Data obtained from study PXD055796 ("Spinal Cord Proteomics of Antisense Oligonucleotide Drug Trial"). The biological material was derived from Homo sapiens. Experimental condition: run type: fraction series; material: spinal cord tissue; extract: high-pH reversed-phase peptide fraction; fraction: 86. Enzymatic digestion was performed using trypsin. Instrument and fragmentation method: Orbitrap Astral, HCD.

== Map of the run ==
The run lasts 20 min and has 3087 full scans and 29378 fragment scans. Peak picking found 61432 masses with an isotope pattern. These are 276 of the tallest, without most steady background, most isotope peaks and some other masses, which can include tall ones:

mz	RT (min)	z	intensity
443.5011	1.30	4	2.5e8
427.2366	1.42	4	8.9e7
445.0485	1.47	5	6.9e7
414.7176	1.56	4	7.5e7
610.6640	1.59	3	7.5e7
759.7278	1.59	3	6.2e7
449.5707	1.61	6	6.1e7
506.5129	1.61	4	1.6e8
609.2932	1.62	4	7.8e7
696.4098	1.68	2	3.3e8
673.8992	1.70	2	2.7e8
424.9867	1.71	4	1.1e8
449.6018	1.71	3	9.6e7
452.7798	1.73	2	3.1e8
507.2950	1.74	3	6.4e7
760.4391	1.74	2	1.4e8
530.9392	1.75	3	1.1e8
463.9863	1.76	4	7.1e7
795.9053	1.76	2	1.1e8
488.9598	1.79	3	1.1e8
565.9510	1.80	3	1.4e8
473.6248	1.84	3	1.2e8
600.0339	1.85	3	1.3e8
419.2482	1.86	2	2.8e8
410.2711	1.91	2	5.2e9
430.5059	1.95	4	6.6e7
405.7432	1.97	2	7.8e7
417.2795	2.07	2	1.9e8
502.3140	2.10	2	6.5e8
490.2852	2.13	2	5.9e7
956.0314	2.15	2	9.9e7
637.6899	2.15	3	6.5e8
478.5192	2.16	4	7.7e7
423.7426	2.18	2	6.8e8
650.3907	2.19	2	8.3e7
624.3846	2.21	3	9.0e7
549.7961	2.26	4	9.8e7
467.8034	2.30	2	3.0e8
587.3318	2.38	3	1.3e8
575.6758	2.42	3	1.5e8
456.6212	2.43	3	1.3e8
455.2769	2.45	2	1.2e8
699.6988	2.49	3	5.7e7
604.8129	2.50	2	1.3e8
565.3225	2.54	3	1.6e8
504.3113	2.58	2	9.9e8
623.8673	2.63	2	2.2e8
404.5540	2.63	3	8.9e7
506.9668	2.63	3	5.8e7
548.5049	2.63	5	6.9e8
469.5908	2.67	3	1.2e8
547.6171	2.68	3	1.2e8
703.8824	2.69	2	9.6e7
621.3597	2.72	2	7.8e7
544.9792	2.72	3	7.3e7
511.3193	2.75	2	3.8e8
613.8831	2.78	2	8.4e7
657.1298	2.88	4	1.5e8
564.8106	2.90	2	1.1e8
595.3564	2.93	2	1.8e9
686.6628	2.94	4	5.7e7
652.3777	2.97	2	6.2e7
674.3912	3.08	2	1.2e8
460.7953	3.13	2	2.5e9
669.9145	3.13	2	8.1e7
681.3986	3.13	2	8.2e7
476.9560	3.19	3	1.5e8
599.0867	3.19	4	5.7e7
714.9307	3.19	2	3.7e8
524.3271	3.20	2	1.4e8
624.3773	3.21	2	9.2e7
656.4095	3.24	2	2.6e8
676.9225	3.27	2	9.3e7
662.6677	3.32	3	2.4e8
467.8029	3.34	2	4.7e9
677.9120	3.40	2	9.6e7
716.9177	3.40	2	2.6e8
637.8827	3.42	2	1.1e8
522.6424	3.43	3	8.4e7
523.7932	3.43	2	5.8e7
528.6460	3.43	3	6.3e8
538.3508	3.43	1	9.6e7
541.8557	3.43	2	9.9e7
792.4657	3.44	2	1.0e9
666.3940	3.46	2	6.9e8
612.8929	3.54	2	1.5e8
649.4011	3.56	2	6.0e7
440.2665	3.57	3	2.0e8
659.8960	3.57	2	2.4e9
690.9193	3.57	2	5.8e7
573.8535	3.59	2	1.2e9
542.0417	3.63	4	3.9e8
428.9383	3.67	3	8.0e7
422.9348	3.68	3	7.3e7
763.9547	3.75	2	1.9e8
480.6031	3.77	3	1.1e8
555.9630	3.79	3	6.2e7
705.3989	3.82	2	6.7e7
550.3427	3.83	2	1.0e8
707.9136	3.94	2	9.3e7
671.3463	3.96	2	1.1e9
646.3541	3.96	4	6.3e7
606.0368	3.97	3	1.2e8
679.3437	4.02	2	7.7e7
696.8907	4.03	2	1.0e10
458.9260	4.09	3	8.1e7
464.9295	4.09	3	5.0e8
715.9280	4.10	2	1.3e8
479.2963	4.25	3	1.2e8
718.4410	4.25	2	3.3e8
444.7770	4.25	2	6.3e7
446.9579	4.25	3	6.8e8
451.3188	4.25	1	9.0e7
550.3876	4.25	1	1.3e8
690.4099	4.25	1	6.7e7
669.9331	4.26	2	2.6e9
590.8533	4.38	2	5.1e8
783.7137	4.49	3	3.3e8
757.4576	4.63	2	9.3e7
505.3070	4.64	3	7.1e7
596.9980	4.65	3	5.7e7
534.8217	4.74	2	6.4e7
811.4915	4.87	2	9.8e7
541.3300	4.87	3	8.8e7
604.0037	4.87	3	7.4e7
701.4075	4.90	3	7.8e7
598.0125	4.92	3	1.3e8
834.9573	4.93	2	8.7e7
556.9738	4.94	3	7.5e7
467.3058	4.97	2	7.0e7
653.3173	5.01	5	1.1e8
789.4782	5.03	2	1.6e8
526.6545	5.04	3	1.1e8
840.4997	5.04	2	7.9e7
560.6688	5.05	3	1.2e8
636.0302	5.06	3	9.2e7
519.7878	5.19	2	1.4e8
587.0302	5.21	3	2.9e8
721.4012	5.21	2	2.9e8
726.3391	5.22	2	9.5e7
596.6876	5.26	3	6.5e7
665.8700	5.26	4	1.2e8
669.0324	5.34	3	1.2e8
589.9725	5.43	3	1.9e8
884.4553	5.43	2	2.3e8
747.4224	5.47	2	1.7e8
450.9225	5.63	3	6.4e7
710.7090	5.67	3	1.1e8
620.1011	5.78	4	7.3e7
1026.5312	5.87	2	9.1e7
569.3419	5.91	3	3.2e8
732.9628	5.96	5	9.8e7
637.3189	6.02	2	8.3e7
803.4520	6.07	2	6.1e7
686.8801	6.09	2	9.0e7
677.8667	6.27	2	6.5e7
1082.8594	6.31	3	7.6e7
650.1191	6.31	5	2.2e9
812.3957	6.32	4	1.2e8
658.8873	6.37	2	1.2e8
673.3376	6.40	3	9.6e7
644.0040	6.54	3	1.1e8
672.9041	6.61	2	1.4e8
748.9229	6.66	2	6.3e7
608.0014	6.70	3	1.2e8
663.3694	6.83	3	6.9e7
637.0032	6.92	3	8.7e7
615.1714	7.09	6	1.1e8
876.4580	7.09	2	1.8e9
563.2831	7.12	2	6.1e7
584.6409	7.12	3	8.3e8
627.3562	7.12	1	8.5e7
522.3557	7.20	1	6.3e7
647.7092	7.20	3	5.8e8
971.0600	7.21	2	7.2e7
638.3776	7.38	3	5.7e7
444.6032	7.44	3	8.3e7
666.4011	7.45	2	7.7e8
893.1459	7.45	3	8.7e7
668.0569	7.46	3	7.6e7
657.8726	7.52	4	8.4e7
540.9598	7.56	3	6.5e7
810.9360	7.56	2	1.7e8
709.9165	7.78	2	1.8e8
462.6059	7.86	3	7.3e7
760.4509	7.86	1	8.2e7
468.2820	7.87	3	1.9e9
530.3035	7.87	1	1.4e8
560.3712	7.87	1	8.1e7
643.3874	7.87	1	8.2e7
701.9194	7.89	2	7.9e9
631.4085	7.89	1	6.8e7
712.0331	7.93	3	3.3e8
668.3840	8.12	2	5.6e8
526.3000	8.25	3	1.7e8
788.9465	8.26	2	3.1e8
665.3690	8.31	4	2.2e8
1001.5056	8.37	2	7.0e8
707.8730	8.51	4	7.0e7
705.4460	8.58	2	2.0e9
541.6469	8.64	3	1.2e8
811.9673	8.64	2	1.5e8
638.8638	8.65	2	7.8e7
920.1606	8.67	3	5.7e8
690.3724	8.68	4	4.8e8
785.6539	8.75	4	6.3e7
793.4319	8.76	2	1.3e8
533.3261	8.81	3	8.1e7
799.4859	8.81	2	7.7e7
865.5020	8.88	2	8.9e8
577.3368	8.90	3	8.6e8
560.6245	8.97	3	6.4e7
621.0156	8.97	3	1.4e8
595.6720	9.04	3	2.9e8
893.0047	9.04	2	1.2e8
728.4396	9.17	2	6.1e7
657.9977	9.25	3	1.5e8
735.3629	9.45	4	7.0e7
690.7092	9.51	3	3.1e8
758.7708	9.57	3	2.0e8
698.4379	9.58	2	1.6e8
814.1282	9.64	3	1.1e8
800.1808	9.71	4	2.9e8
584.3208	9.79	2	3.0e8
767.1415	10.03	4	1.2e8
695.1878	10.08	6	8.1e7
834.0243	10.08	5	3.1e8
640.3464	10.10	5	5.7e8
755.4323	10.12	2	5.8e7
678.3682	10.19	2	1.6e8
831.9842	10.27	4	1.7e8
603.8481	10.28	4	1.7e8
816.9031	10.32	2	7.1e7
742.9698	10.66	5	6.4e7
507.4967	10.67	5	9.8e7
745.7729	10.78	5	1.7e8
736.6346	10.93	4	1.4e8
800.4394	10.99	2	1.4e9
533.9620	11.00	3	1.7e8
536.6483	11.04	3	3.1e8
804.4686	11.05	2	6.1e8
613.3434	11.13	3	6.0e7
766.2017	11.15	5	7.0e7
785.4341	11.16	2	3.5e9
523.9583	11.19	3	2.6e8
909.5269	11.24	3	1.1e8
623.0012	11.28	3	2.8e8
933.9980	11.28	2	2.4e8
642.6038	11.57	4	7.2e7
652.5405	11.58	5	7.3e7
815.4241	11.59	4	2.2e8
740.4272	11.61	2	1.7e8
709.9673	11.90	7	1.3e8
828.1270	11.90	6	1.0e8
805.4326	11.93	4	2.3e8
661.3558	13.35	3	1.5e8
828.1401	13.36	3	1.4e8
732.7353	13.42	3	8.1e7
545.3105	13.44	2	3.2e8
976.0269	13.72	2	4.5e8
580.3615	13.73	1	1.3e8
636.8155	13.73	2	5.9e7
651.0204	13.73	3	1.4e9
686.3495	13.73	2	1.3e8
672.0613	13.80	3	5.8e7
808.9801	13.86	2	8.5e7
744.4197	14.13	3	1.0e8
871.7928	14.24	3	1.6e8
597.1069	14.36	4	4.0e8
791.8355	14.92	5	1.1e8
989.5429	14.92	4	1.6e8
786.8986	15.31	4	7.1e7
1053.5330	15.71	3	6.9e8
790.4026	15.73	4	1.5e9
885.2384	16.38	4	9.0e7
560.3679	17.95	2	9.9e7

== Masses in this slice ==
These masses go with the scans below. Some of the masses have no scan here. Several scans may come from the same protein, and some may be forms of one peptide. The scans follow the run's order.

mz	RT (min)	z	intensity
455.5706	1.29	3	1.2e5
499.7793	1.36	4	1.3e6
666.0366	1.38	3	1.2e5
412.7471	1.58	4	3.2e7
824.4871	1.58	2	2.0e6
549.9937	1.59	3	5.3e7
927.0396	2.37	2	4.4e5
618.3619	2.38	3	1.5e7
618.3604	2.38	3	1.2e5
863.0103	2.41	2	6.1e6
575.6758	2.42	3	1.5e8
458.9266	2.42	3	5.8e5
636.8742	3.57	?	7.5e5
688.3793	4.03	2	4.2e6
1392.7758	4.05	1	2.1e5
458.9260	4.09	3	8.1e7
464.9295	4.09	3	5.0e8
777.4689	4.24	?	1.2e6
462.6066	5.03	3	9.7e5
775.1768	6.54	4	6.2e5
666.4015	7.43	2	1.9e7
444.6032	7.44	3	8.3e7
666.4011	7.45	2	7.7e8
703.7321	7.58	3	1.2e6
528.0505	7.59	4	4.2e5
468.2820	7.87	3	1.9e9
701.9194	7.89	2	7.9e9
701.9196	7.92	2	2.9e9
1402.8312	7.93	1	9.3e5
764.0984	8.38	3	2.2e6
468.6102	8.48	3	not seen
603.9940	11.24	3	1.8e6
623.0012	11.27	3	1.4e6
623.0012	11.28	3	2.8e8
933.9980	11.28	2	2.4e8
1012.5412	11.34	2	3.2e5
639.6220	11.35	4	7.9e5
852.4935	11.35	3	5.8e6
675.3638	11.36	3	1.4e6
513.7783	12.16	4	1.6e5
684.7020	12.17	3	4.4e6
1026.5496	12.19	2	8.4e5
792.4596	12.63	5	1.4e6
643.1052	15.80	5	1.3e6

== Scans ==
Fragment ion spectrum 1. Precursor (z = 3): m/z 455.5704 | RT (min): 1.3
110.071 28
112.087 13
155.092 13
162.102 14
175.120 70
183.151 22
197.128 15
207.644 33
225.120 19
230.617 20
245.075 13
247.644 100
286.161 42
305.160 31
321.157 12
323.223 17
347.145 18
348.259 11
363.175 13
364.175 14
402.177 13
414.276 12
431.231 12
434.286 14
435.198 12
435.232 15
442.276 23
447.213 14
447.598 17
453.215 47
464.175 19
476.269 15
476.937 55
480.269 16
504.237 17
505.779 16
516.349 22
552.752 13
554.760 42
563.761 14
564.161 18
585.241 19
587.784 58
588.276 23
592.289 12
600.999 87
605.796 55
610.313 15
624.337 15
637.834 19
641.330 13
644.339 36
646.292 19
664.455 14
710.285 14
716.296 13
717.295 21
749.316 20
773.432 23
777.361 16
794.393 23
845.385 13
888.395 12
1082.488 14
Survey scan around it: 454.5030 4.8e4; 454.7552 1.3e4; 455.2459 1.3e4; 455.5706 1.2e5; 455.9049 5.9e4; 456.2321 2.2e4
Proposed sequence: (+304.21)-HEANDYRR
Est. probability: 95%
Protein: Glial fibrillary acidic protein (GFAP, P14136)
Peaks accounted for:
110.071	immonium H
112.087	immonium R-NH3
175.120	y1
247.644	y3^2+
286.161	b2^2+
305.160	y4^2+
414.276	a1
435.198	int DYR
442.276	b1
453.215	y7-H2O^2+
592.289	y4-NH3
777.361	y6-NH3
794.393	y6

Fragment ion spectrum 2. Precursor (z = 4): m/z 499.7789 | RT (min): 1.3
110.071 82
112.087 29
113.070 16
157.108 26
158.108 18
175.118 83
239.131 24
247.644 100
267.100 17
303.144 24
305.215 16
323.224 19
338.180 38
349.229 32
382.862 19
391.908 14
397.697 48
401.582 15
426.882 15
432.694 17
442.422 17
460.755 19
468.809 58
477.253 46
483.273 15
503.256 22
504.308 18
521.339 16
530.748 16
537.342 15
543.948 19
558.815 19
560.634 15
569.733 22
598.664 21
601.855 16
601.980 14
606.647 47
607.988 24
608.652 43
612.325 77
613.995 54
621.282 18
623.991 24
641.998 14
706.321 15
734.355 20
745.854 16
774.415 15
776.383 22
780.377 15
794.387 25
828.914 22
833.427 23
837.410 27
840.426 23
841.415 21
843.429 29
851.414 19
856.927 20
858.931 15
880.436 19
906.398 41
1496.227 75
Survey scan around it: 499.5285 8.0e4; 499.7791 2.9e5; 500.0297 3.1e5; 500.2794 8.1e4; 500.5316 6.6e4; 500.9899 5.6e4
Relative to scan 1, this peptide measures about 631.40 Da heavier. Recurring here: scan 1's y1, y3^2+ and y6. Moved by the same mass, divided by the ion's charge: that scan's b2^2+ to 601.855 (b5^2+ here).
Proposed sequence: (+304.21)-QAK(+304.21)HEANDYRR
Est. probability: 99%
Protein: Glial fibrillary acidic protein (GFAP, P14136)
Peaks accounted for:
110.071	immonium H
112.087	immonium R-NH3
157.108	y1-H2O
175.118	y1
239.131	y3-NH3^2+
247.644	y3^2+
305.215	cleaved tag
397.697	y6^2+
468.809	b3^2+
477.253	y3-NH3
504.308	b2
530.748	y8^2+
537.342	b4^2+
601.855	b5^2+
706.321	y5-NH3
776.383	y6-H2O
794.387	y6
906.398	y7-NH3

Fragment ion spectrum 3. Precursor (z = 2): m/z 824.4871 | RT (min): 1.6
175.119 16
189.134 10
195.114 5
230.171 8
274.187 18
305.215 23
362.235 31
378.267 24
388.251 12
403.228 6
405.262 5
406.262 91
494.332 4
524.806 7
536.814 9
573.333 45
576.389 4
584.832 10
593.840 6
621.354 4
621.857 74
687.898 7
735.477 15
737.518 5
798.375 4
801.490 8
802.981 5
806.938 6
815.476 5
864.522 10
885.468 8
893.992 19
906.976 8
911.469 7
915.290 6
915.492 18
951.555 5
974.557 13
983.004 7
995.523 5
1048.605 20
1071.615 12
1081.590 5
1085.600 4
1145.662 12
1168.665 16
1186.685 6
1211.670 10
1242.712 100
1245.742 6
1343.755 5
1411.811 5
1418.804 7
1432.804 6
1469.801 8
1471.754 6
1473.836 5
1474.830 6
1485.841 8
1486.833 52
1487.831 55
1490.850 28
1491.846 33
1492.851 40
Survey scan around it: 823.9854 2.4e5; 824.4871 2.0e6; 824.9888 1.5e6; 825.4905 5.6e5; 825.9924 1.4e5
Proposed sequence: (+304.21)-K(+304.21)IHEEEVR
Est. probability: 90%
Protein: Glial fibrillary acidic protein (GFAP, P14136)
Peaks accounted for:
175.119	y1
274.187	y2
305.215	cleaved tag
403.228	y3
687.898	b6^2+
737.518	b1
798.375	y6
815.476	precursor-H2O^2+
911.469	y7
1245.742	b5
1473.836	b7
1474.830	b7 isotope

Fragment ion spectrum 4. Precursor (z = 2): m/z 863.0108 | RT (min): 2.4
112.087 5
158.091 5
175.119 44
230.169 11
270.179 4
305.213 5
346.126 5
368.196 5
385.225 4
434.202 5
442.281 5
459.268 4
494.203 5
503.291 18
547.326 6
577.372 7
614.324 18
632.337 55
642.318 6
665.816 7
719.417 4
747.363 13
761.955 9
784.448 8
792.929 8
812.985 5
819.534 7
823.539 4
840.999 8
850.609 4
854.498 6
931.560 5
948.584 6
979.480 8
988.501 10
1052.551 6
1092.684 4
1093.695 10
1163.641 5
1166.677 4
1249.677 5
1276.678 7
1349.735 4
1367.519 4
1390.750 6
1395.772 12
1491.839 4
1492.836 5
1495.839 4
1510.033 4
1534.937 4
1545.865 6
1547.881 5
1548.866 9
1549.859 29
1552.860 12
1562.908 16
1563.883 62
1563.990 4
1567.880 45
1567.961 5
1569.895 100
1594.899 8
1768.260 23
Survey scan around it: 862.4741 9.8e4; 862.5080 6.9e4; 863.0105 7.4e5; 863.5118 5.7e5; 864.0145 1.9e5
Proposed sequence: (+304.21)-K(+304.21)LQDETNLR
Est. probability: 99%
Protein: Glial fibrillary acidic protein (GFAP, P14136)
Peaks accounted for:
112.087	immonium R-NH3
158.091	y1-NH3
175.119	y1
305.213	cleaved tag
346.126	int DET
385.225	y3-NH3
503.291	y4
614.324	y5-H2O
632.337	y5
719.417	b7^2+
747.363	y6
850.609	b2
854.498	precursor-NH3^2+
988.501	y8
1093.695	b4

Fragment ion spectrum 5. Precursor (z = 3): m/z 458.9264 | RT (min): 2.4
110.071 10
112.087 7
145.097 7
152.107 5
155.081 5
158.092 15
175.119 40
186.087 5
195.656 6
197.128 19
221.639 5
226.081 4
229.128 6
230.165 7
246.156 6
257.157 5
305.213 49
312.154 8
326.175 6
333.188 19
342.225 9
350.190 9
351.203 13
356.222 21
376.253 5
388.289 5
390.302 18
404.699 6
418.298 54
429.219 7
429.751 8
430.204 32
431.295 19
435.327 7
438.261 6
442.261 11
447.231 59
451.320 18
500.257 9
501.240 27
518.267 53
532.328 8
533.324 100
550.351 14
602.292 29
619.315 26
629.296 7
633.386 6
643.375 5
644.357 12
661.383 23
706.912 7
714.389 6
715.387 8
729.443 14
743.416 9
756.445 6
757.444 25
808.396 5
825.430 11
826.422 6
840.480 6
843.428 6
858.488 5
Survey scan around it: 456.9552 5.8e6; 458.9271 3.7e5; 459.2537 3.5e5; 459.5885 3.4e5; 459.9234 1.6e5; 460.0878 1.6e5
Proposed sequence: unknown

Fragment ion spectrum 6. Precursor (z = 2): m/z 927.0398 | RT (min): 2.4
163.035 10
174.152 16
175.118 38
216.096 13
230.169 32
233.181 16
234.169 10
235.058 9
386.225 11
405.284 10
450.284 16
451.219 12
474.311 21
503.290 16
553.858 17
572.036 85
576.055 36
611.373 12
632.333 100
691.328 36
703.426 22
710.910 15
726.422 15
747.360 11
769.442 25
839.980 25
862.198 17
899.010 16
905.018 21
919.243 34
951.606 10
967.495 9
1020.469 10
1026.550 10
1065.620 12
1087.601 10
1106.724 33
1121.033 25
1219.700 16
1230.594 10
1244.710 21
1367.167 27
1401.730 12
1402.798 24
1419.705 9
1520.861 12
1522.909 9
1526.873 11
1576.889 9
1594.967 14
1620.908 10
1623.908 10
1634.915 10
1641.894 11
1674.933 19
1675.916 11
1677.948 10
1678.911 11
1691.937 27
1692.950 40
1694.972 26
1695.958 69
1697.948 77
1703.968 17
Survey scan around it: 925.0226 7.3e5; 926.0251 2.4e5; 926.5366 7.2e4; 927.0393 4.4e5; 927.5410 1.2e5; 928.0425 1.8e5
Against scan 4, the neutral mass is about 128.06 Da heavier. The peaks in common include that scan's y1, y4, y5 and y6.
Proposed sequence: (+304.21)-QK(+304.21)LQDETNLR
Est. probability: 99%
Protein: Glial fibrillary acidic protein (GFAP, P14136)
Peaks accounted for:
175.118	y1
503.290	y4
611.373	b5^2+
632.333	y5
710.910	y9^2+
726.422	b7^2+
747.360	y6
839.980	b9^2+
1402.798	y9-H2O

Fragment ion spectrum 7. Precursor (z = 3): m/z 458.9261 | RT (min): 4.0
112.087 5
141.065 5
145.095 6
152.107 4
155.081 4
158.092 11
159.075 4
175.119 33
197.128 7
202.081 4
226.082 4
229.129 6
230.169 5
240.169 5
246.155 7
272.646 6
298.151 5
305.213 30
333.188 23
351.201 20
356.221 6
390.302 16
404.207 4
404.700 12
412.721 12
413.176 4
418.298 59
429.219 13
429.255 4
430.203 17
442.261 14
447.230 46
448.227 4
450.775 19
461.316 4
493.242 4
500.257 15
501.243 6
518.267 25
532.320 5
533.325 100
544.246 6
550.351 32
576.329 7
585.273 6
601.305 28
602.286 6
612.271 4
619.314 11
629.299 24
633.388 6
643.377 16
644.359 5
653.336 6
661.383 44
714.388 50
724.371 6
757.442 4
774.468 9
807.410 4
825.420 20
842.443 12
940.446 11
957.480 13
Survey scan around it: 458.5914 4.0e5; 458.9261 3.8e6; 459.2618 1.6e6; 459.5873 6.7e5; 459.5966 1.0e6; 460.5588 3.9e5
Proposed sequence: (+304.21)-LDQLT(-18.01)ANSAR
Est. probability: 90%
Protein: Glial fibrillary acidic protein (GFAP, P14136)
Peaks accounted for:
112.087	immonium R-NH3
141.065	int SA-H2O
155.081	int T(-18.01)A
158.092	y1-NH3
159.075	int SA
175.119	y1
197.128	int LT(-18.01)
202.081	int NS
229.129	y2-NH3
246.155	y2
305.213	cleaved tag
333.188	y3
390.302	a1
412.721	y8-H2O^2+
418.298	b1
429.219	y4-H2O
430.203	y4-NH3
447.230	y4
500.257	y5-H2O
501.243	y5-NH3
518.267	y5
533.325	b2
601.305	y6
633.388	a3
643.377	b3-H2O
644.359	b3-NH3
661.383	b3
714.388	y7
757.442	b4-NH3
774.468	b4
825.420	y8-NH3
842.443	y8
940.446	y9-NH3
957.480	y9

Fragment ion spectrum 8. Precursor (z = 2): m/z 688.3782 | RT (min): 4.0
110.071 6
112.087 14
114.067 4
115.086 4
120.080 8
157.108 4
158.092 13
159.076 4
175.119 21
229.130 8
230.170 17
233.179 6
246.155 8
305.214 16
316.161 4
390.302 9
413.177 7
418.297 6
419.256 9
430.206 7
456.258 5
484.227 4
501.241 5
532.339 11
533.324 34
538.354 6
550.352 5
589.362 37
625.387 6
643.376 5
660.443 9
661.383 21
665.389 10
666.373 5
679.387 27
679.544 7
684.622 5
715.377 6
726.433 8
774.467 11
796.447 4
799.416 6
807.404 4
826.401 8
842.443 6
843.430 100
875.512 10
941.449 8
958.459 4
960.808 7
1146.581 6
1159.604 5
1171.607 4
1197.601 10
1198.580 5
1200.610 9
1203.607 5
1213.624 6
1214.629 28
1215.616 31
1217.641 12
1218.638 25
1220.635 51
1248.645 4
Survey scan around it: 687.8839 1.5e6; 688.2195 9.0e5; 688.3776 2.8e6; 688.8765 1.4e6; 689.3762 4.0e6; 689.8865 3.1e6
Compared with scan 7, the neutral mass is about 0.99 Da heavier. The peaks in common include that scan's b1, b2, b3, b4, y1 and y2. Moved by the same mass: scan 7's y7 to 715.377, y8 to 843.430, y9 to 958.459.
Proposed sequence: (+304.21)-LDQLTAN(-17.03)SAR
Est. probability: 70%
Protein: Glial fibrillary acidic protein (GFAP, P14136), if the peptide is right
Peaks accounted for:
112.087	immonium R-NH3
157.108	y1-H2O
158.092	y1-NH3
159.076	int SA
175.119	y1
229.130	y2-NH3
246.155	y2
305.214	cleaved tag
316.161	y3-NH3
390.302	a1
413.177	y4-NH3
418.297	b1
430.206	y4
501.241	y5
533.324	b2
643.376	b3-H2O
661.383	b3
715.377	y7
774.467	b4
826.401	y8-NH3
843.430	y8
875.512	b5
958.459	y9

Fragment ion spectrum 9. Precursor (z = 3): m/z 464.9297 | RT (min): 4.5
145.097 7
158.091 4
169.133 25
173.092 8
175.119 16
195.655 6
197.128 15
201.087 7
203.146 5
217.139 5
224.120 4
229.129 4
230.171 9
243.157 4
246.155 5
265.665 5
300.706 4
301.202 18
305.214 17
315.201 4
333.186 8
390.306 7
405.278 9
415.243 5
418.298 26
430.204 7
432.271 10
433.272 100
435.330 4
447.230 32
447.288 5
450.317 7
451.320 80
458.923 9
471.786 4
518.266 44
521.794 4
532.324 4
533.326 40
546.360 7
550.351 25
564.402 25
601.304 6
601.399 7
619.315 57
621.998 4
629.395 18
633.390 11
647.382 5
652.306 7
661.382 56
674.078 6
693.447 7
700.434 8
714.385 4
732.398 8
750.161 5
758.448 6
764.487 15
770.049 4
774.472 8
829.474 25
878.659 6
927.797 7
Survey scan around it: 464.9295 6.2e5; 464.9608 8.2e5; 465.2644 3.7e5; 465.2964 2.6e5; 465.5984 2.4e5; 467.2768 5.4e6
Relative to scan 7, the neutral mass is about 18.01 Da heavier. Shared peaks include scan 7's b2, b3, b4, y1, y2, y3, y4 and y5. Shifted by that mass: scan 7's y6 to 619.315, y7 to 732.398.
Proposed sequence: (+304.21)-LDQLTANSAR
Est. probability: 99%
Protein: Glial fibrillary acidic protein (GFAP, P14136)
Peaks accounted for:
158.091	y1-NH3
175.119	y1
224.120	y4^2+
229.129	y2-NH3
246.155	y2
305.214	cleaved tag
333.186	y3
390.306	a1
418.298	b1
430.204	y4-NH3
447.230	y4
458.923	precursor-H2O^3+
518.266	y5
533.326	b2
601.304	y6-H2O
619.315	y6
633.390	a3
661.382	b3
714.385	y7-H2O
732.398	y7
774.472	b4

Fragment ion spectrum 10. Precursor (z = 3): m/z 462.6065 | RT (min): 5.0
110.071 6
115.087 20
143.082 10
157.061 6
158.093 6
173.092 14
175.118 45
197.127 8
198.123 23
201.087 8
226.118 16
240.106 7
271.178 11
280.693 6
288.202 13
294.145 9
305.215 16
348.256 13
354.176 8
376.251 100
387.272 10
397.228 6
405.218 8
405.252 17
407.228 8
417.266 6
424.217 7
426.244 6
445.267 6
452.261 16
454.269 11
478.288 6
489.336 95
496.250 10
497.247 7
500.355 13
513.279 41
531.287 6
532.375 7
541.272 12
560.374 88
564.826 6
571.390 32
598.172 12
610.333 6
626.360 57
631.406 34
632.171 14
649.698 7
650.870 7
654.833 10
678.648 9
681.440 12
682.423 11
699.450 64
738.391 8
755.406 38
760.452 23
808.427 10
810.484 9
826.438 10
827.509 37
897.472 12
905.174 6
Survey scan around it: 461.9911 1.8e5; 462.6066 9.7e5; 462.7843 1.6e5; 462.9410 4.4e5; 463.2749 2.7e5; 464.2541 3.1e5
Proposed sequence: (+304.21)-ALAAELN(-17.03)QLR
Est. probability: 45%
Other candidates: (+304.21)-ALAAELNQ(-17.03)LR (prob. 25%)
Same sequence; the site is what is uncertain.
Protein: Glial fibrillary acidic protein (GFAP, P14136), if the peptide is right
Peaks accounted for (best match):
115.087	int AA-CO
143.082	int AA
158.093	y1-NH3
173.092	int AE-CO
175.118	y1
201.087	int AE
271.178	y2-NH3
288.202	y2
305.215	cleaved tag
348.256	a1
376.251	b1
489.336	b2
496.250	y4-NH3
513.279	y4
532.375	a3
560.374	b3
626.360	y5
631.406	b4
755.406	y6
760.452	b5
808.427	y7-H2O
826.438	y7
897.472	y8

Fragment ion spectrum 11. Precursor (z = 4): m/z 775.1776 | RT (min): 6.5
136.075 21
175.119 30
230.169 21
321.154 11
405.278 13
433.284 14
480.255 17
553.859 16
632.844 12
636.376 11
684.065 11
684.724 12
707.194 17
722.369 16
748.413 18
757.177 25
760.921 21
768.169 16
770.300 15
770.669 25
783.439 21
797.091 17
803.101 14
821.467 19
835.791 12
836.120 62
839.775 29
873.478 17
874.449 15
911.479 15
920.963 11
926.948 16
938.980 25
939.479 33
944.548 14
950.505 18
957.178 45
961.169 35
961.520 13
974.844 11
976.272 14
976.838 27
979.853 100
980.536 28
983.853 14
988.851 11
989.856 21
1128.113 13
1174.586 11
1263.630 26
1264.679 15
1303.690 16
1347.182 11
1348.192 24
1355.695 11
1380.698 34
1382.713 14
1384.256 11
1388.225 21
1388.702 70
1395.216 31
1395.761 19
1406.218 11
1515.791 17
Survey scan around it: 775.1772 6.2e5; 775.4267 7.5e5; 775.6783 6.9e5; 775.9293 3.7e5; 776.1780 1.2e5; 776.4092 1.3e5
Proposed sequence: (+304.21)-QK(+304.21)LQDETNLRLEAENNLAAYR
Est. probability: 90%
Protein: Glial fibrillary acidic protein (GFAP, P14136)
Peaks accounted for:
136.075	immonium Y
175.119	y1
321.154	y2-NH3
405.278	a1
433.284	b2^2+
480.255	y4
553.859	b4^2+
770.669	precursor-H2O^4+
783.439	b8^2+
835.791	b16^3+
873.478	b17^3+
874.449	y15^2+
938.980	y16^2+
939.479	y16^2+ isotope
1263.630	y11
1515.791	y13-NH3

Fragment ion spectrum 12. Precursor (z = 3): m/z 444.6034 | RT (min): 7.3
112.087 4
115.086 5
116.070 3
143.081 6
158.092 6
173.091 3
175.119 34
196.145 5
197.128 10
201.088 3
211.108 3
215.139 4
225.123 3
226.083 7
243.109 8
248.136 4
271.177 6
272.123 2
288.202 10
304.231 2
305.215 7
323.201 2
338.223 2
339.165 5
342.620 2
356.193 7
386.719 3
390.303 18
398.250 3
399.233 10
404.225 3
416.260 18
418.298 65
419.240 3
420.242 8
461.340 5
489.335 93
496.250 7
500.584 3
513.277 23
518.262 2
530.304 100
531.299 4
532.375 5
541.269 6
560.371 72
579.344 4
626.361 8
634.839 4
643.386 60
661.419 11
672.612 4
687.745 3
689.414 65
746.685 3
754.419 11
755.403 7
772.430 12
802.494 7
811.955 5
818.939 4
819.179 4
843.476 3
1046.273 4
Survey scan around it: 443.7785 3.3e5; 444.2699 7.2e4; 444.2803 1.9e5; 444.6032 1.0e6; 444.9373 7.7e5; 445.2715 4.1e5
Proposed sequence: (+304.21)-LAAELNQLR
Est. probability: 99%
Protein: Glial fibrillary acidic protein (GFAP, P14136)
Peaks accounted for:
112.087	immonium R-NH3
115.086	int AA-CO
143.081	int AA
158.092	y1-NH3
173.091	int AE-CO
175.119	y1
201.088	int AE
243.109	int NQ
271.177	y2-NH3
272.123	int AAE
288.202	y2
305.215	cleaved tag
356.193	int LNQ
386.719	y6^2+
390.303	a1
398.250	y3-H2O
399.233	y3-NH3
416.260	y3
418.298	b1
461.340	a2
489.335	b2
513.277	y4-NH3
530.304	y4
532.375	a3
560.371	b3
626.361	y5-NH3
643.386	y5
661.419	a4
689.414	b4
754.419	y6-H2O
755.403	y6-NH3
772.430	y6
802.494	b5

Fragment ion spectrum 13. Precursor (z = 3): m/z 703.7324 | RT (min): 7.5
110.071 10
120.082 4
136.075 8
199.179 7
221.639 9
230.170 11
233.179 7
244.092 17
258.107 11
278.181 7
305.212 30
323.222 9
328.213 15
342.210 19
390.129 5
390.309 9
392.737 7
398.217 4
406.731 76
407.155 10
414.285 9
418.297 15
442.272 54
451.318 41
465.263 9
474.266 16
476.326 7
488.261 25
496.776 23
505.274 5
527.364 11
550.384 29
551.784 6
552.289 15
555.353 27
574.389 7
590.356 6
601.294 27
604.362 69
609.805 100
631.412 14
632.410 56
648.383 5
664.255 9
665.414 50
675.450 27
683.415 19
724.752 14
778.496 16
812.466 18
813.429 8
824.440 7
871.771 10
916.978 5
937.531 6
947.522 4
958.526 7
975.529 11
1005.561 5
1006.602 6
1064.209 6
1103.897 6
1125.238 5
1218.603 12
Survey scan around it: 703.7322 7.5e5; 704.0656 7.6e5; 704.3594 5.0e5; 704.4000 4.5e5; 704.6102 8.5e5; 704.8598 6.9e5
Proposed sequence: (+304.21)-HLQEYQDLLN(+0.98)VK(+304.21)
Est. probability: 99%
Protein: Glial fibrillary acidic protein (GFAP, P14136)
Peaks accounted for:
110.071	immonium H
136.075	immonium Y
221.639	b1^2+
244.092	int QD
258.107	int QE
278.181	b2^2+
305.212	cleaved tag
342.210	b3^2+
398.217	b4-NH3^2+
406.731	b4^2+
407.155	int YQD
442.272	b1
451.318	y1
488.261	b5^2+
527.364	a2
550.384	y2
552.289	b6^2+
555.353	b2
601.294	b7-NH3^2+
609.805	b7^2+
648.383	y3-NH3
665.414	y3
683.415	b3
778.496	y4
812.466	b4
947.522	a5
975.529	b5
1006.602	y6
1218.603	b7

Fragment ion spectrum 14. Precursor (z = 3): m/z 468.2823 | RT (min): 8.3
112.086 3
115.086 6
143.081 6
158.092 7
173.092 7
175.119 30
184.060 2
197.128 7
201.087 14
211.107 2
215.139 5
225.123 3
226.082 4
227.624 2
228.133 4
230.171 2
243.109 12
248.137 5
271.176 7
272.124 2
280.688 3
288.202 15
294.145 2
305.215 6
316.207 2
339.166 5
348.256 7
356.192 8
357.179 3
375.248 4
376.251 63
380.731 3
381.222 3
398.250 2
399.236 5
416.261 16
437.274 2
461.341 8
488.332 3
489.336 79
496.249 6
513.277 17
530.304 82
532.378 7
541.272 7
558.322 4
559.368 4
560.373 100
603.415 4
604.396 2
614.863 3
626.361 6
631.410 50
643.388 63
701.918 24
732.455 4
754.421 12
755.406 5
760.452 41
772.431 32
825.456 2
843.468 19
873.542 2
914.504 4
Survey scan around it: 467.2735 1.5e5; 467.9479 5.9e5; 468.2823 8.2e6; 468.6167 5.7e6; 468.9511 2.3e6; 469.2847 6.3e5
Against scan 12, the neutral mass is about 71.04 Da heavier. The peaks in common include that scan's y1, y2, y3, y4, y5 and y6. Moved by the same mass: scan 12's b1 to 489.336 (b2 here), b2 to 560.373 (b3 here), b3 to 631.410 (b4 here), b4 to 760.452 (b5 here), b5 to 873.542 (b6 here).
Proposed sequence: (+304.21)-ALAAELNQLR
Est. probability: 99%
Protein: Glial fibrillary acidic protein (GFAP, P14136)
Peaks accounted for:
112.086	immonium R-NH3
115.086	int AA-CO
143.081	int AA
158.092	y1-NH3
173.092	int AE-CO
175.119	y1
201.087	int AE
228.133	int LN
243.109	int NQ
271.176	y2-NH3
272.124	int AAE
288.202	y2
305.215	cleaved tag
339.166	int ELN-H2O
348.256	a1
356.192	int LNQ
357.179	int ELN
376.251	b1
398.250	y3-H2O
399.236	y3-NH3
416.261	y3
461.341	a2
489.336	b2
513.277	y4-NH3
530.304	y4
532.378	a3
560.373	b3
603.415	a4
626.361	y5-NH3
631.410	b4
643.388	y5
701.918	precursor^2+
732.455	a5
754.421	y6-H2O
755.406	y6-NH3
760.452	b5
772.431	y6
825.456	y7-H2O
843.468	y7
873.542	b6
914.504	y8

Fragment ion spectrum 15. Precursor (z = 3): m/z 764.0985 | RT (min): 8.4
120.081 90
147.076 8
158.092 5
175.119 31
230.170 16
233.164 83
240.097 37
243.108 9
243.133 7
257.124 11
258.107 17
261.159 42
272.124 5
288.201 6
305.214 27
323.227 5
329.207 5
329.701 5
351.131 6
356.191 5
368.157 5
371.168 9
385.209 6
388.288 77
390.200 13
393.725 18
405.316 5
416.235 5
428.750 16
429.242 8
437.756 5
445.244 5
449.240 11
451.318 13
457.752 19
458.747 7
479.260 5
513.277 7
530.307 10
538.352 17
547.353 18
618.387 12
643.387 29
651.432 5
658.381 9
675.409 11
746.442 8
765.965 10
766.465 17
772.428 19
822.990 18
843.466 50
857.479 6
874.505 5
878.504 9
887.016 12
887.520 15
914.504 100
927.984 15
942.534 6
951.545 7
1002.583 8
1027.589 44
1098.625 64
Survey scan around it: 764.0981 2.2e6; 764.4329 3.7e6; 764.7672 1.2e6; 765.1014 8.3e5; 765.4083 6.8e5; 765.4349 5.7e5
Compared with scan 14, the neutral mass is about 887.45 Da heavier. Recurring here: scan 14's y1, y2, y4, y5, y6, y7 and y8.
Proposed sequence: FLEQQNK(+304.21)ALAAELNQLR
Est. probability: 99%
Protein: Glial fibrillary acidic protein (GFAP, P14136)
Peaks accounted for:
120.081	immonium F
158.092	y1-NH3
175.119	y1
233.164	a2
240.097	int EQ-H2O
243.108	int QN
243.133	int LE
257.124	int QQ
258.107	int EQ
261.159	b2
272.124	int AAE
288.201	y2
305.214	cleaved tag
356.191	int LNQ
371.168	int QQN
385.209	int LAAE
390.200	b3
449.240	y8-NH3^2+
457.752	y8^2+
513.277	y4-NH3
530.307	y4
547.353	int NK(+304.21)
618.387	int NK(+304.21)A
643.387	y5
675.409	int QNK(+304.21)
746.442	int QNK(+304.21)A
765.965	y11^2+
766.465	y11^2+ isotope
772.428	y6
822.990	y12^2+
843.466	y7
878.504	y13-NH3^2+
887.016	y13^2+
887.520	y13^2+ isotope
914.504	y8
942.534	y14-NH3^2+
1027.589	y9
1098.625	y10

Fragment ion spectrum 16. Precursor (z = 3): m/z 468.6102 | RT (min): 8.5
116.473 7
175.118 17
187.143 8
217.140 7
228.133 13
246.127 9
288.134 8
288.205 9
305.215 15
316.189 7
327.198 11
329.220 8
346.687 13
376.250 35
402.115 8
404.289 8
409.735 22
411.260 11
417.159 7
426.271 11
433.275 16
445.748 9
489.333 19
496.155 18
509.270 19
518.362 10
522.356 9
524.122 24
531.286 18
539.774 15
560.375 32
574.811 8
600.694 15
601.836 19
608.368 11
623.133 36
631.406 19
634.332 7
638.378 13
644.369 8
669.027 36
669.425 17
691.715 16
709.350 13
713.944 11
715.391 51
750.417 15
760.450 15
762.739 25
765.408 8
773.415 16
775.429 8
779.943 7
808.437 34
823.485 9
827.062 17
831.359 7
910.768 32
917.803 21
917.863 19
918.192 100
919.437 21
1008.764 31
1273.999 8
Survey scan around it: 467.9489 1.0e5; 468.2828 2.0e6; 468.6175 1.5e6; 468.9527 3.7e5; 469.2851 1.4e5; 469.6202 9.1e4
Relative to scan 14, the neutral mass is about 0.98 Da heavier. Recurring here: that scan's b1, b2, b3, b4, b5, y1 and y2. Moved by the same mass: that scan's y4 to 531.286, y5 to 644.369, y6 to 773.415.
Proposed sequence: (+304.21)-ALAAELN(+0.98)QLR
Est. probability: 70%
Other candidates: (+304.21)-ALAAELNQ(+0.98)LR (prob. 30%)
Same sequence; the site is what is uncertain.
Protein: Glial fibrillary acidic protein (GFAP, P14136)
Peaks accounted for (best match):
175.118	y1
288.205	y2
305.215	cleaved tag
376.250	b1
489.333	b2
531.286	y4
560.375	b3
631.406	b4
644.369	y5
760.450	b5
773.415	y6

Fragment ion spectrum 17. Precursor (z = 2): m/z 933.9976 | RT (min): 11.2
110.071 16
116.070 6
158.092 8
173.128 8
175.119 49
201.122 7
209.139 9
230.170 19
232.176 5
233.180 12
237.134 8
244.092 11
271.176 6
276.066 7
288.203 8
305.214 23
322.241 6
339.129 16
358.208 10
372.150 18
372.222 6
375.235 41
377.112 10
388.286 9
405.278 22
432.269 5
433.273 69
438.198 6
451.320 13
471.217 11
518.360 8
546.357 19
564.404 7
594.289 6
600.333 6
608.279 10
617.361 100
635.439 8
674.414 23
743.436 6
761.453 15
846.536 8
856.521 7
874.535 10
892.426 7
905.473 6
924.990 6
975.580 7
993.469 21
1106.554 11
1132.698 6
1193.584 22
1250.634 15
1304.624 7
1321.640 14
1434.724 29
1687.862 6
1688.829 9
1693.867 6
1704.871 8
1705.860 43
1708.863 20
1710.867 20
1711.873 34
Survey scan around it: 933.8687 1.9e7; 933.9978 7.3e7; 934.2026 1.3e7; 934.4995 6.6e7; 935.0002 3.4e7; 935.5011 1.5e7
Proposed sequence: (+304.21)-QLQSLTC(+57.02)DLESLR
Est. probability: 99%
Protein: Glial fibrillary acidic protein (GFAP, P14136)
Peaks accounted for:
158.092	y1-NH3
173.128	int SL-CO
175.119	y1
201.122	int SL
271.176	y2-NH3
276.066	int C(+57.02)D
288.203	y2
305.214	cleaved tag
358.208	y3-NH3
375.235	y3
377.112	int TC(+57.02)D
405.278	a1
433.273	b1
438.198	y7-NH3^2+
518.360	a2
546.357	b2
600.333	y5-NH3
617.361	y5
674.414	b3
743.436	b4-H2O
761.453	b4
846.536	a5
856.521	b5-H2O
874.535	b5
892.426	y7
924.990	precursor-H2O^2+
975.580	b6
993.469	y8
1106.554	y9
1193.584	y10
1250.634	b8
1304.624	y11-NH3
1321.640	y11
1434.724	y12

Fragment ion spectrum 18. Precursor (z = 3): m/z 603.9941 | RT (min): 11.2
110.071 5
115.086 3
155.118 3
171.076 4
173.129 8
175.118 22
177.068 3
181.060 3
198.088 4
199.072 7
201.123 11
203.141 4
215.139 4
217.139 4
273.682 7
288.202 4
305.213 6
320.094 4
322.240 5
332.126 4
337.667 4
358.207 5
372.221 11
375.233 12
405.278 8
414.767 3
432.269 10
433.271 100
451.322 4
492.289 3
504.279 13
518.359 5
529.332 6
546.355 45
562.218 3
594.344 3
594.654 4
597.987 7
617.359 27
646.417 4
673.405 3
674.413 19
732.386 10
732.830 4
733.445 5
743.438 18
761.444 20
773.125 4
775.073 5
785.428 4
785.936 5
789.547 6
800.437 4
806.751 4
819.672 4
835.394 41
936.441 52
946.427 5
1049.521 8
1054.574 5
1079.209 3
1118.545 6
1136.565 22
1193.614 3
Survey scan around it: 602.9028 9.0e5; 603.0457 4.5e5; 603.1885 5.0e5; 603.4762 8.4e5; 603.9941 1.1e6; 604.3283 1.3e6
Relative to scan 17, the neutral mass is about 57.02 Da lighter. Shared peaks include that scan's b1, b2, b3, b4, y1, y2, y3 and y5. Shifted by that mass: scan 17's b8 to 1193.614, y7 to 835.394, y8 to 936.441, y9 to 1049.521, y10 to 1136.565.
Proposed sequence: (+304.21)-QLQSLTCDLESLR
Est. probability: 99%
Protein: Glial fibrillary acidic protein (GFAP, P14136)
Peaks accounted for:
173.129	int SL-CO
175.118	y1
201.123	int SL
215.139	int LT
288.202	y2
305.213	cleaved tag
332.126	int CDL
358.207	y3-NH3
375.233	y3
405.278	a1
433.271	b1
504.279	y4
518.359	a2
529.332	b2-NH3
546.355	b2
597.987	precursor-H2O^3+
617.359	y5
646.417	a3
674.413	b3
732.386	y6
733.445	a4
743.438	b4-H2O
761.444	b4
835.394	y7
936.441	y8
1049.521	y9
1118.545	y10-H2O
1136.565	y10
1193.614	b8

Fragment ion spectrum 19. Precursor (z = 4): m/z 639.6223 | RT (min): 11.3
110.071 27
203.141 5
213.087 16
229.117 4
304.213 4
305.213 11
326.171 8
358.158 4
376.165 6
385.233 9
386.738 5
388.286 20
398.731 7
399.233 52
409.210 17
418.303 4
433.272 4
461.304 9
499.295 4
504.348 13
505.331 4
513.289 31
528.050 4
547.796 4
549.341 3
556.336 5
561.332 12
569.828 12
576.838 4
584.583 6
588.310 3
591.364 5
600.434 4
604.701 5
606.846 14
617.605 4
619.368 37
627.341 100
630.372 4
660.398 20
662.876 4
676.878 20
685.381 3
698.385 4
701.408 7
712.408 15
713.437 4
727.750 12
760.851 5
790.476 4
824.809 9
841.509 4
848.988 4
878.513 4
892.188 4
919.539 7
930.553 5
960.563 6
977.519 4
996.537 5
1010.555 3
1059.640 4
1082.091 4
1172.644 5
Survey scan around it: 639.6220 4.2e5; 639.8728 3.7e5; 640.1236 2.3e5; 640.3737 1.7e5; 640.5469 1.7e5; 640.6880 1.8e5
Proposed sequence: (+304.21)-QQVHVELDVAK(+304.21)PDLTAAL
Est. probability: 99%
Protein: Glial fibrillary acidic protein (GFAP, P14136)
Peaks accounted for:
110.071	immonium H
203.141	y2
213.087	int PD
229.117	int VE
305.213	cleaved tag
326.171	int PDL
358.158	int ELD
399.233	b4^2+
433.272	b1
504.348	int AK(+304.21)
513.289	b6^2+
561.332	b2
569.828	b7^2+
619.368	b11^3+
627.341	b8^2+
660.398	b3
676.878	b9^2+
727.750	b14^3+
878.513	b5-H2O
919.539	b11-H2O^2+

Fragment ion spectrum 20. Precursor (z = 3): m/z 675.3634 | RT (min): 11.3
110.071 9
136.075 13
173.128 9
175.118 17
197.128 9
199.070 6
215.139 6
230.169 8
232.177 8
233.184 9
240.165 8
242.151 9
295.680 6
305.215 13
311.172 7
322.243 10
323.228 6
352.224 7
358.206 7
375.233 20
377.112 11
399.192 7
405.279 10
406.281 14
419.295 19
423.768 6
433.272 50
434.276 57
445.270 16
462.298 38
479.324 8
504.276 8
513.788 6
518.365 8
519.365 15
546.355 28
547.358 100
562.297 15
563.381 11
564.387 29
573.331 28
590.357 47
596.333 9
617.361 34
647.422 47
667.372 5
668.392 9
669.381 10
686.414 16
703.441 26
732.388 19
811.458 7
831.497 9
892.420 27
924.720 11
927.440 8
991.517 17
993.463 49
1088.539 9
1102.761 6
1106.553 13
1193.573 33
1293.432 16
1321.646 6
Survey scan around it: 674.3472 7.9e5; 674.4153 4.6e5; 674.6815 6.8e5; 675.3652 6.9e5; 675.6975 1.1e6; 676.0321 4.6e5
Relative to scan 17, the neutral mass is about 157.09 Da heavier. The peaks in common include scan 17's y1, y3, y5, y7, y8, y9, y10 and y11. Moved by the same mass: scan 17's b1 to 590.357 (b2 here), b2 to 703.441 (b3 here), b3 to 831.497 (b4 here).
Proposed sequence: (+304.21)-R(+0.98)QLQSLTC(+57.02)DLESLR
Est. probability: 90%
Protein: Glial fibrillary acidic protein (GFAP, P14136)
Peaks accounted for:
175.118	y1
295.680	b2^2+
305.215	cleaved tag
352.224	b3^2+
358.206	y3-NH3
375.233	y3
377.112	int TC(+57.02)D
462.298	b1
504.276	y4
573.331	b2-NH3
590.357	b2
617.361	y5
686.414	b3-NH3
703.441	b3
732.388	y6
831.497	b4
892.420	y7
993.463	y8
1088.539	y9-H2O
1106.553	y9
1193.573	y10
1321.646	y11

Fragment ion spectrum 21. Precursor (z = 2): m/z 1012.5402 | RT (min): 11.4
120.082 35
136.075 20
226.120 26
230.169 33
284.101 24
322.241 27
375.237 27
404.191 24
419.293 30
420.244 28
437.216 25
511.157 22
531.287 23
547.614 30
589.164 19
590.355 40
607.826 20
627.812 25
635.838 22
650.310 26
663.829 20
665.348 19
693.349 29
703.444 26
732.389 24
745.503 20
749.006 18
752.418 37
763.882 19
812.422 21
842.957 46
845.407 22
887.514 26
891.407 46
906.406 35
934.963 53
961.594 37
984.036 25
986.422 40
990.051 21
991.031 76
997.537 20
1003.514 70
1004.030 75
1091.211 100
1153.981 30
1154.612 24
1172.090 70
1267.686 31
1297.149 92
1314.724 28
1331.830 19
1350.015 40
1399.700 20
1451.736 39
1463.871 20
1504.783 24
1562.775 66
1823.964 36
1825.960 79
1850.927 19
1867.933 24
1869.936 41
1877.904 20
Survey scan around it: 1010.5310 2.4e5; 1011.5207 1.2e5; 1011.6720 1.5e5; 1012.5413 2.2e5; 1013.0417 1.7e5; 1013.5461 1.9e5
Proposed sequence: (+304.21)-R(+0.98)QLQSLTC(+57.02)DLESLR
Est. probability: 40%
Protein: Glial fibrillary acidic protein (GFAP, P14136), if the peptide is right
Peaks accounted for:
375.237	y3
590.355	b2
703.444	b3
732.389	y6
1004.030	precursor-NH3^2+
1562.775	y13

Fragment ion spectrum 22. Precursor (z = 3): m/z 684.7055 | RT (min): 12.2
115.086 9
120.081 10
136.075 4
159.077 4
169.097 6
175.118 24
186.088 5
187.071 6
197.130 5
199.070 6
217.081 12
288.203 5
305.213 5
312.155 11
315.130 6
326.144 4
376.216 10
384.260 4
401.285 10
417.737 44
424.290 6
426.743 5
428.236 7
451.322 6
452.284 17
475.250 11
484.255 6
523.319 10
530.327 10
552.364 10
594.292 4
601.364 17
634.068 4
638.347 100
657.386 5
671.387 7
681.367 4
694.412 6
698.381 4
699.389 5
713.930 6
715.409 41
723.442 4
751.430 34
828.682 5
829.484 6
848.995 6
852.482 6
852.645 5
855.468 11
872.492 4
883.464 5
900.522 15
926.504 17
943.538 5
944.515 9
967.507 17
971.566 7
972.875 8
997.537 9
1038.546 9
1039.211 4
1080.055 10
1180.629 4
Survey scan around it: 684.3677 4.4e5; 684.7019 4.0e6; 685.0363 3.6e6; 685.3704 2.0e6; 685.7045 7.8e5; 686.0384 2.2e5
Proposed sequence: (+304.21)-FADLTDAAARN(+0.98)AELLR
Est. probability: 90%
Protein: Glial fibrillary acidic protein (GFAP, P14136)
Peaks accounted for:
120.081	immonium F
159.077	int AD-CO
175.118	y1
187.071	int AD
199.070	int TD-H2O
217.081	int TD
288.203	y2
305.213	cleaved tag
384.260	y3-NH3
401.285	y3
424.290	a1
428.236	y7-NH3^2+
452.284	b1
523.319	b2
530.327	y4
601.364	y5
638.347	b3
698.381	y6-H2O
751.430	b4
852.482	b5
855.468	y7-NH3
872.492	y7
926.504	y8-NH3
943.538	y8
967.507	b6
997.537	y9-NH3
1038.546	b7
1180.629	b9

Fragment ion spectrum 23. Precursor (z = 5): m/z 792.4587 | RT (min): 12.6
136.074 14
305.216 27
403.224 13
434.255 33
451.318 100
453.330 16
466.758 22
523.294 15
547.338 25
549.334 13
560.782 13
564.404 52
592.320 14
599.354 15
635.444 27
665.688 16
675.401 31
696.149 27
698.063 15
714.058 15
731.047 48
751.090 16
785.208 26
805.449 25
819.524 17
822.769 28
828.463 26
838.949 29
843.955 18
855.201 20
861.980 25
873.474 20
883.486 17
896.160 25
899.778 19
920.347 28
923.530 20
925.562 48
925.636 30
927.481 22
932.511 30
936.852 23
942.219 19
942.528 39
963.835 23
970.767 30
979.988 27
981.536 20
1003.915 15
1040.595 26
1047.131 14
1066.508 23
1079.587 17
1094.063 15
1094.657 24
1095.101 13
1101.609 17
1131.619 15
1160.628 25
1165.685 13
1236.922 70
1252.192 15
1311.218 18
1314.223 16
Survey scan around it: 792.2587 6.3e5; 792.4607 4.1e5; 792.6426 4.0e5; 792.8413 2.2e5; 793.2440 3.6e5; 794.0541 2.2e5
Proposed sequence: (+304.21)-ELQEQLARQ(+0.98)QVHVELDVAK(+304.21)PDLTAALK(+304.21) at M+2
Est. probability: 40%
Other candidates: (+304.21)-ELQEQLARQQ(+0.98)VHVELDVAK(+304.21)PDLTAALK(+304.21) at M+2 (prob. 35%)
Protein: Glial fibrillary acidic protein (GFAP, P14136), if the peptide is right
Peaks accounted for (best match):
305.216	cleaved tag
434.255	b1
451.318	y1
547.338	b2
564.404	y2
635.444	y3
675.401	b3
883.486	b12^2+
925.562	y12^2+
932.511	b5
1131.619	b25^3+

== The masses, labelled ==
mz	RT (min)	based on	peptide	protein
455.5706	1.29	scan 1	(+304.21)-HEANDYRR	GFAP
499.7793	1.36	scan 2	(+304.21)-QAK(+304.21)HEANDYRR	GFAP
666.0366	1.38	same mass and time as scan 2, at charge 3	(+304.21)-QAK(+304.21)HEANDYRR	GFAP
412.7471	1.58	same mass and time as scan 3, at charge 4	(+304.21)-K(+304.21)IHEEEVR	GFAP
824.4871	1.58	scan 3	(+304.21)-K(+304.21)IHEEEVR	GFAP
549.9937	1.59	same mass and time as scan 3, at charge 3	(+304.21)-K(+304.21)IHEEEVR	GFAP
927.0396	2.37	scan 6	(+304.21)-QK(+304.21)LQDETNLR	GFAP
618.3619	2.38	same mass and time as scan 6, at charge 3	(+304.21)-QK(+304.21)LQDETNLR	GFAP
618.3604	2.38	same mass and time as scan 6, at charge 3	(+304.21)-QK(+304.21)LQDETNLR	GFAP
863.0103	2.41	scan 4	(+304.21)-K(+304.21)LQDETNLR	GFAP
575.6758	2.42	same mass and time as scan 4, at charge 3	(+304.21)-K(+304.21)LQDETNLR	GFAP
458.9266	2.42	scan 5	not assigned	-
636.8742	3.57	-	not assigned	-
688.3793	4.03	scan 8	(+304.21)-LDQLTAN(-17.03)SAR (uncertain)	GFAP, if the peptide is right
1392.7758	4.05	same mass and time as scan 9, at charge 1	(+304.21)-LDQLTANSAR	GFAP
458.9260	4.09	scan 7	(+304.21)-LDQLT(-18.01)ANSAR	GFAP
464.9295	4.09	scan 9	(+304.21)-LDQLTANSAR	GFAP
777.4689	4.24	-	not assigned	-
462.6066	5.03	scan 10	(+304.21)-ALAAELN(-17.03)QLR (only a guess)	GFAP, if the peptide is right
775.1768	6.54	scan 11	(+304.21)-QK(+304.21)LQDETNLRLEAENNLAAYR	GFAP
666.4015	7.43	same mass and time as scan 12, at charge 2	(+304.21)-LAAELNQLR	GFAP
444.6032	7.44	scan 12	(+304.21)-LAAELNQLR	GFAP
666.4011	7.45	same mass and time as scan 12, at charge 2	(+304.21)-LAAELNQLR	GFAP
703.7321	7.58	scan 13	(+304.21)-HLQEYQDLLN(+0.98)VK(+304.21)	GFAP
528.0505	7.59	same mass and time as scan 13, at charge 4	(+304.21)-HLQEYQDLLN(+0.98)VK(+304.21)	GFAP
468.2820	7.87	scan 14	(+304.21)-ALAAELNQLR	GFAP
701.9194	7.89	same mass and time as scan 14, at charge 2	(+304.21)-ALAAELNQLR	GFAP
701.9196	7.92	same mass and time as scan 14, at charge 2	(+304.21)-ALAAELNQLR	GFAP
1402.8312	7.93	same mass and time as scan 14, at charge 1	(+304.21)-ALAAELNQLR	GFAP
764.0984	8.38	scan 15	FLEQQNK(+304.21)ALAAELNQLR	GFAP
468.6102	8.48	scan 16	(+304.21)-ALAAELN(+0.98)QLR (site uncertain)	GFAP
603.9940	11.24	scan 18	(+304.21)-QLQSLTCDLESLR	GFAP
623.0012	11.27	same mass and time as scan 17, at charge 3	(+304.21)-QLQSLTC(+57.02)DLESLR	GFAP
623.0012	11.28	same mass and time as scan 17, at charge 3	(+304.21)-QLQSLTC(+57.02)DLESLR	GFAP
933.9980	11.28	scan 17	(+304.21)-QLQSLTC(+57.02)DLESLR	GFAP
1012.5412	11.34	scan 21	(+304.21)-R(+0.98)QLQSLTC(+57.02)DLESLR (only a guess)	GFAP, if the peptide is right
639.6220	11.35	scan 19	(+304.21)-QQVHVELDVAK(+304.21)PDLTAAL	GFAP
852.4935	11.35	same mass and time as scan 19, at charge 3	(+304.21)-QQVHVELDVAK(+304.21)PDLTAAL	GFAP
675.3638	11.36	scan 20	(+304.21)-R(+0.98)QLQSLTC(+57.02)DLESLR	GFAP
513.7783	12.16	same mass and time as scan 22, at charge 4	(+304.21)-FADLTDAAARN(+0.98)AELLR	GFAP
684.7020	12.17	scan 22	(+304.21)-FADLTDAAARN(+0.98)AELLR	GFAP
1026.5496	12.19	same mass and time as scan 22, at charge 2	(+304.21)-FADLTDAAARN(+0.98)AELLR	GFAP
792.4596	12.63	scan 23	(+304.21)-ELQEQLARQ(+0.98)QVHVELDVAK(+304.21)PDLTAALK(+304.21) at M+2 (only a guess)	GFAP, if the peptide is right
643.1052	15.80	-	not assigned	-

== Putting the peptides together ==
- Scans 1, 2, 3, 4, 6, 7, 9, 11, 12, 13, 14, 15, 16, 17, 18, 19, 20 and 22: 15 peptides of Glial fibrillary acidic protein (GFAP, P14136). These scans cover residues 89-105, 127-136, 153-173, 202-209, 218-235, 261-300 and 345-356 of its 432 residues. Scans 8, 10, 21 and 23 may belong here too.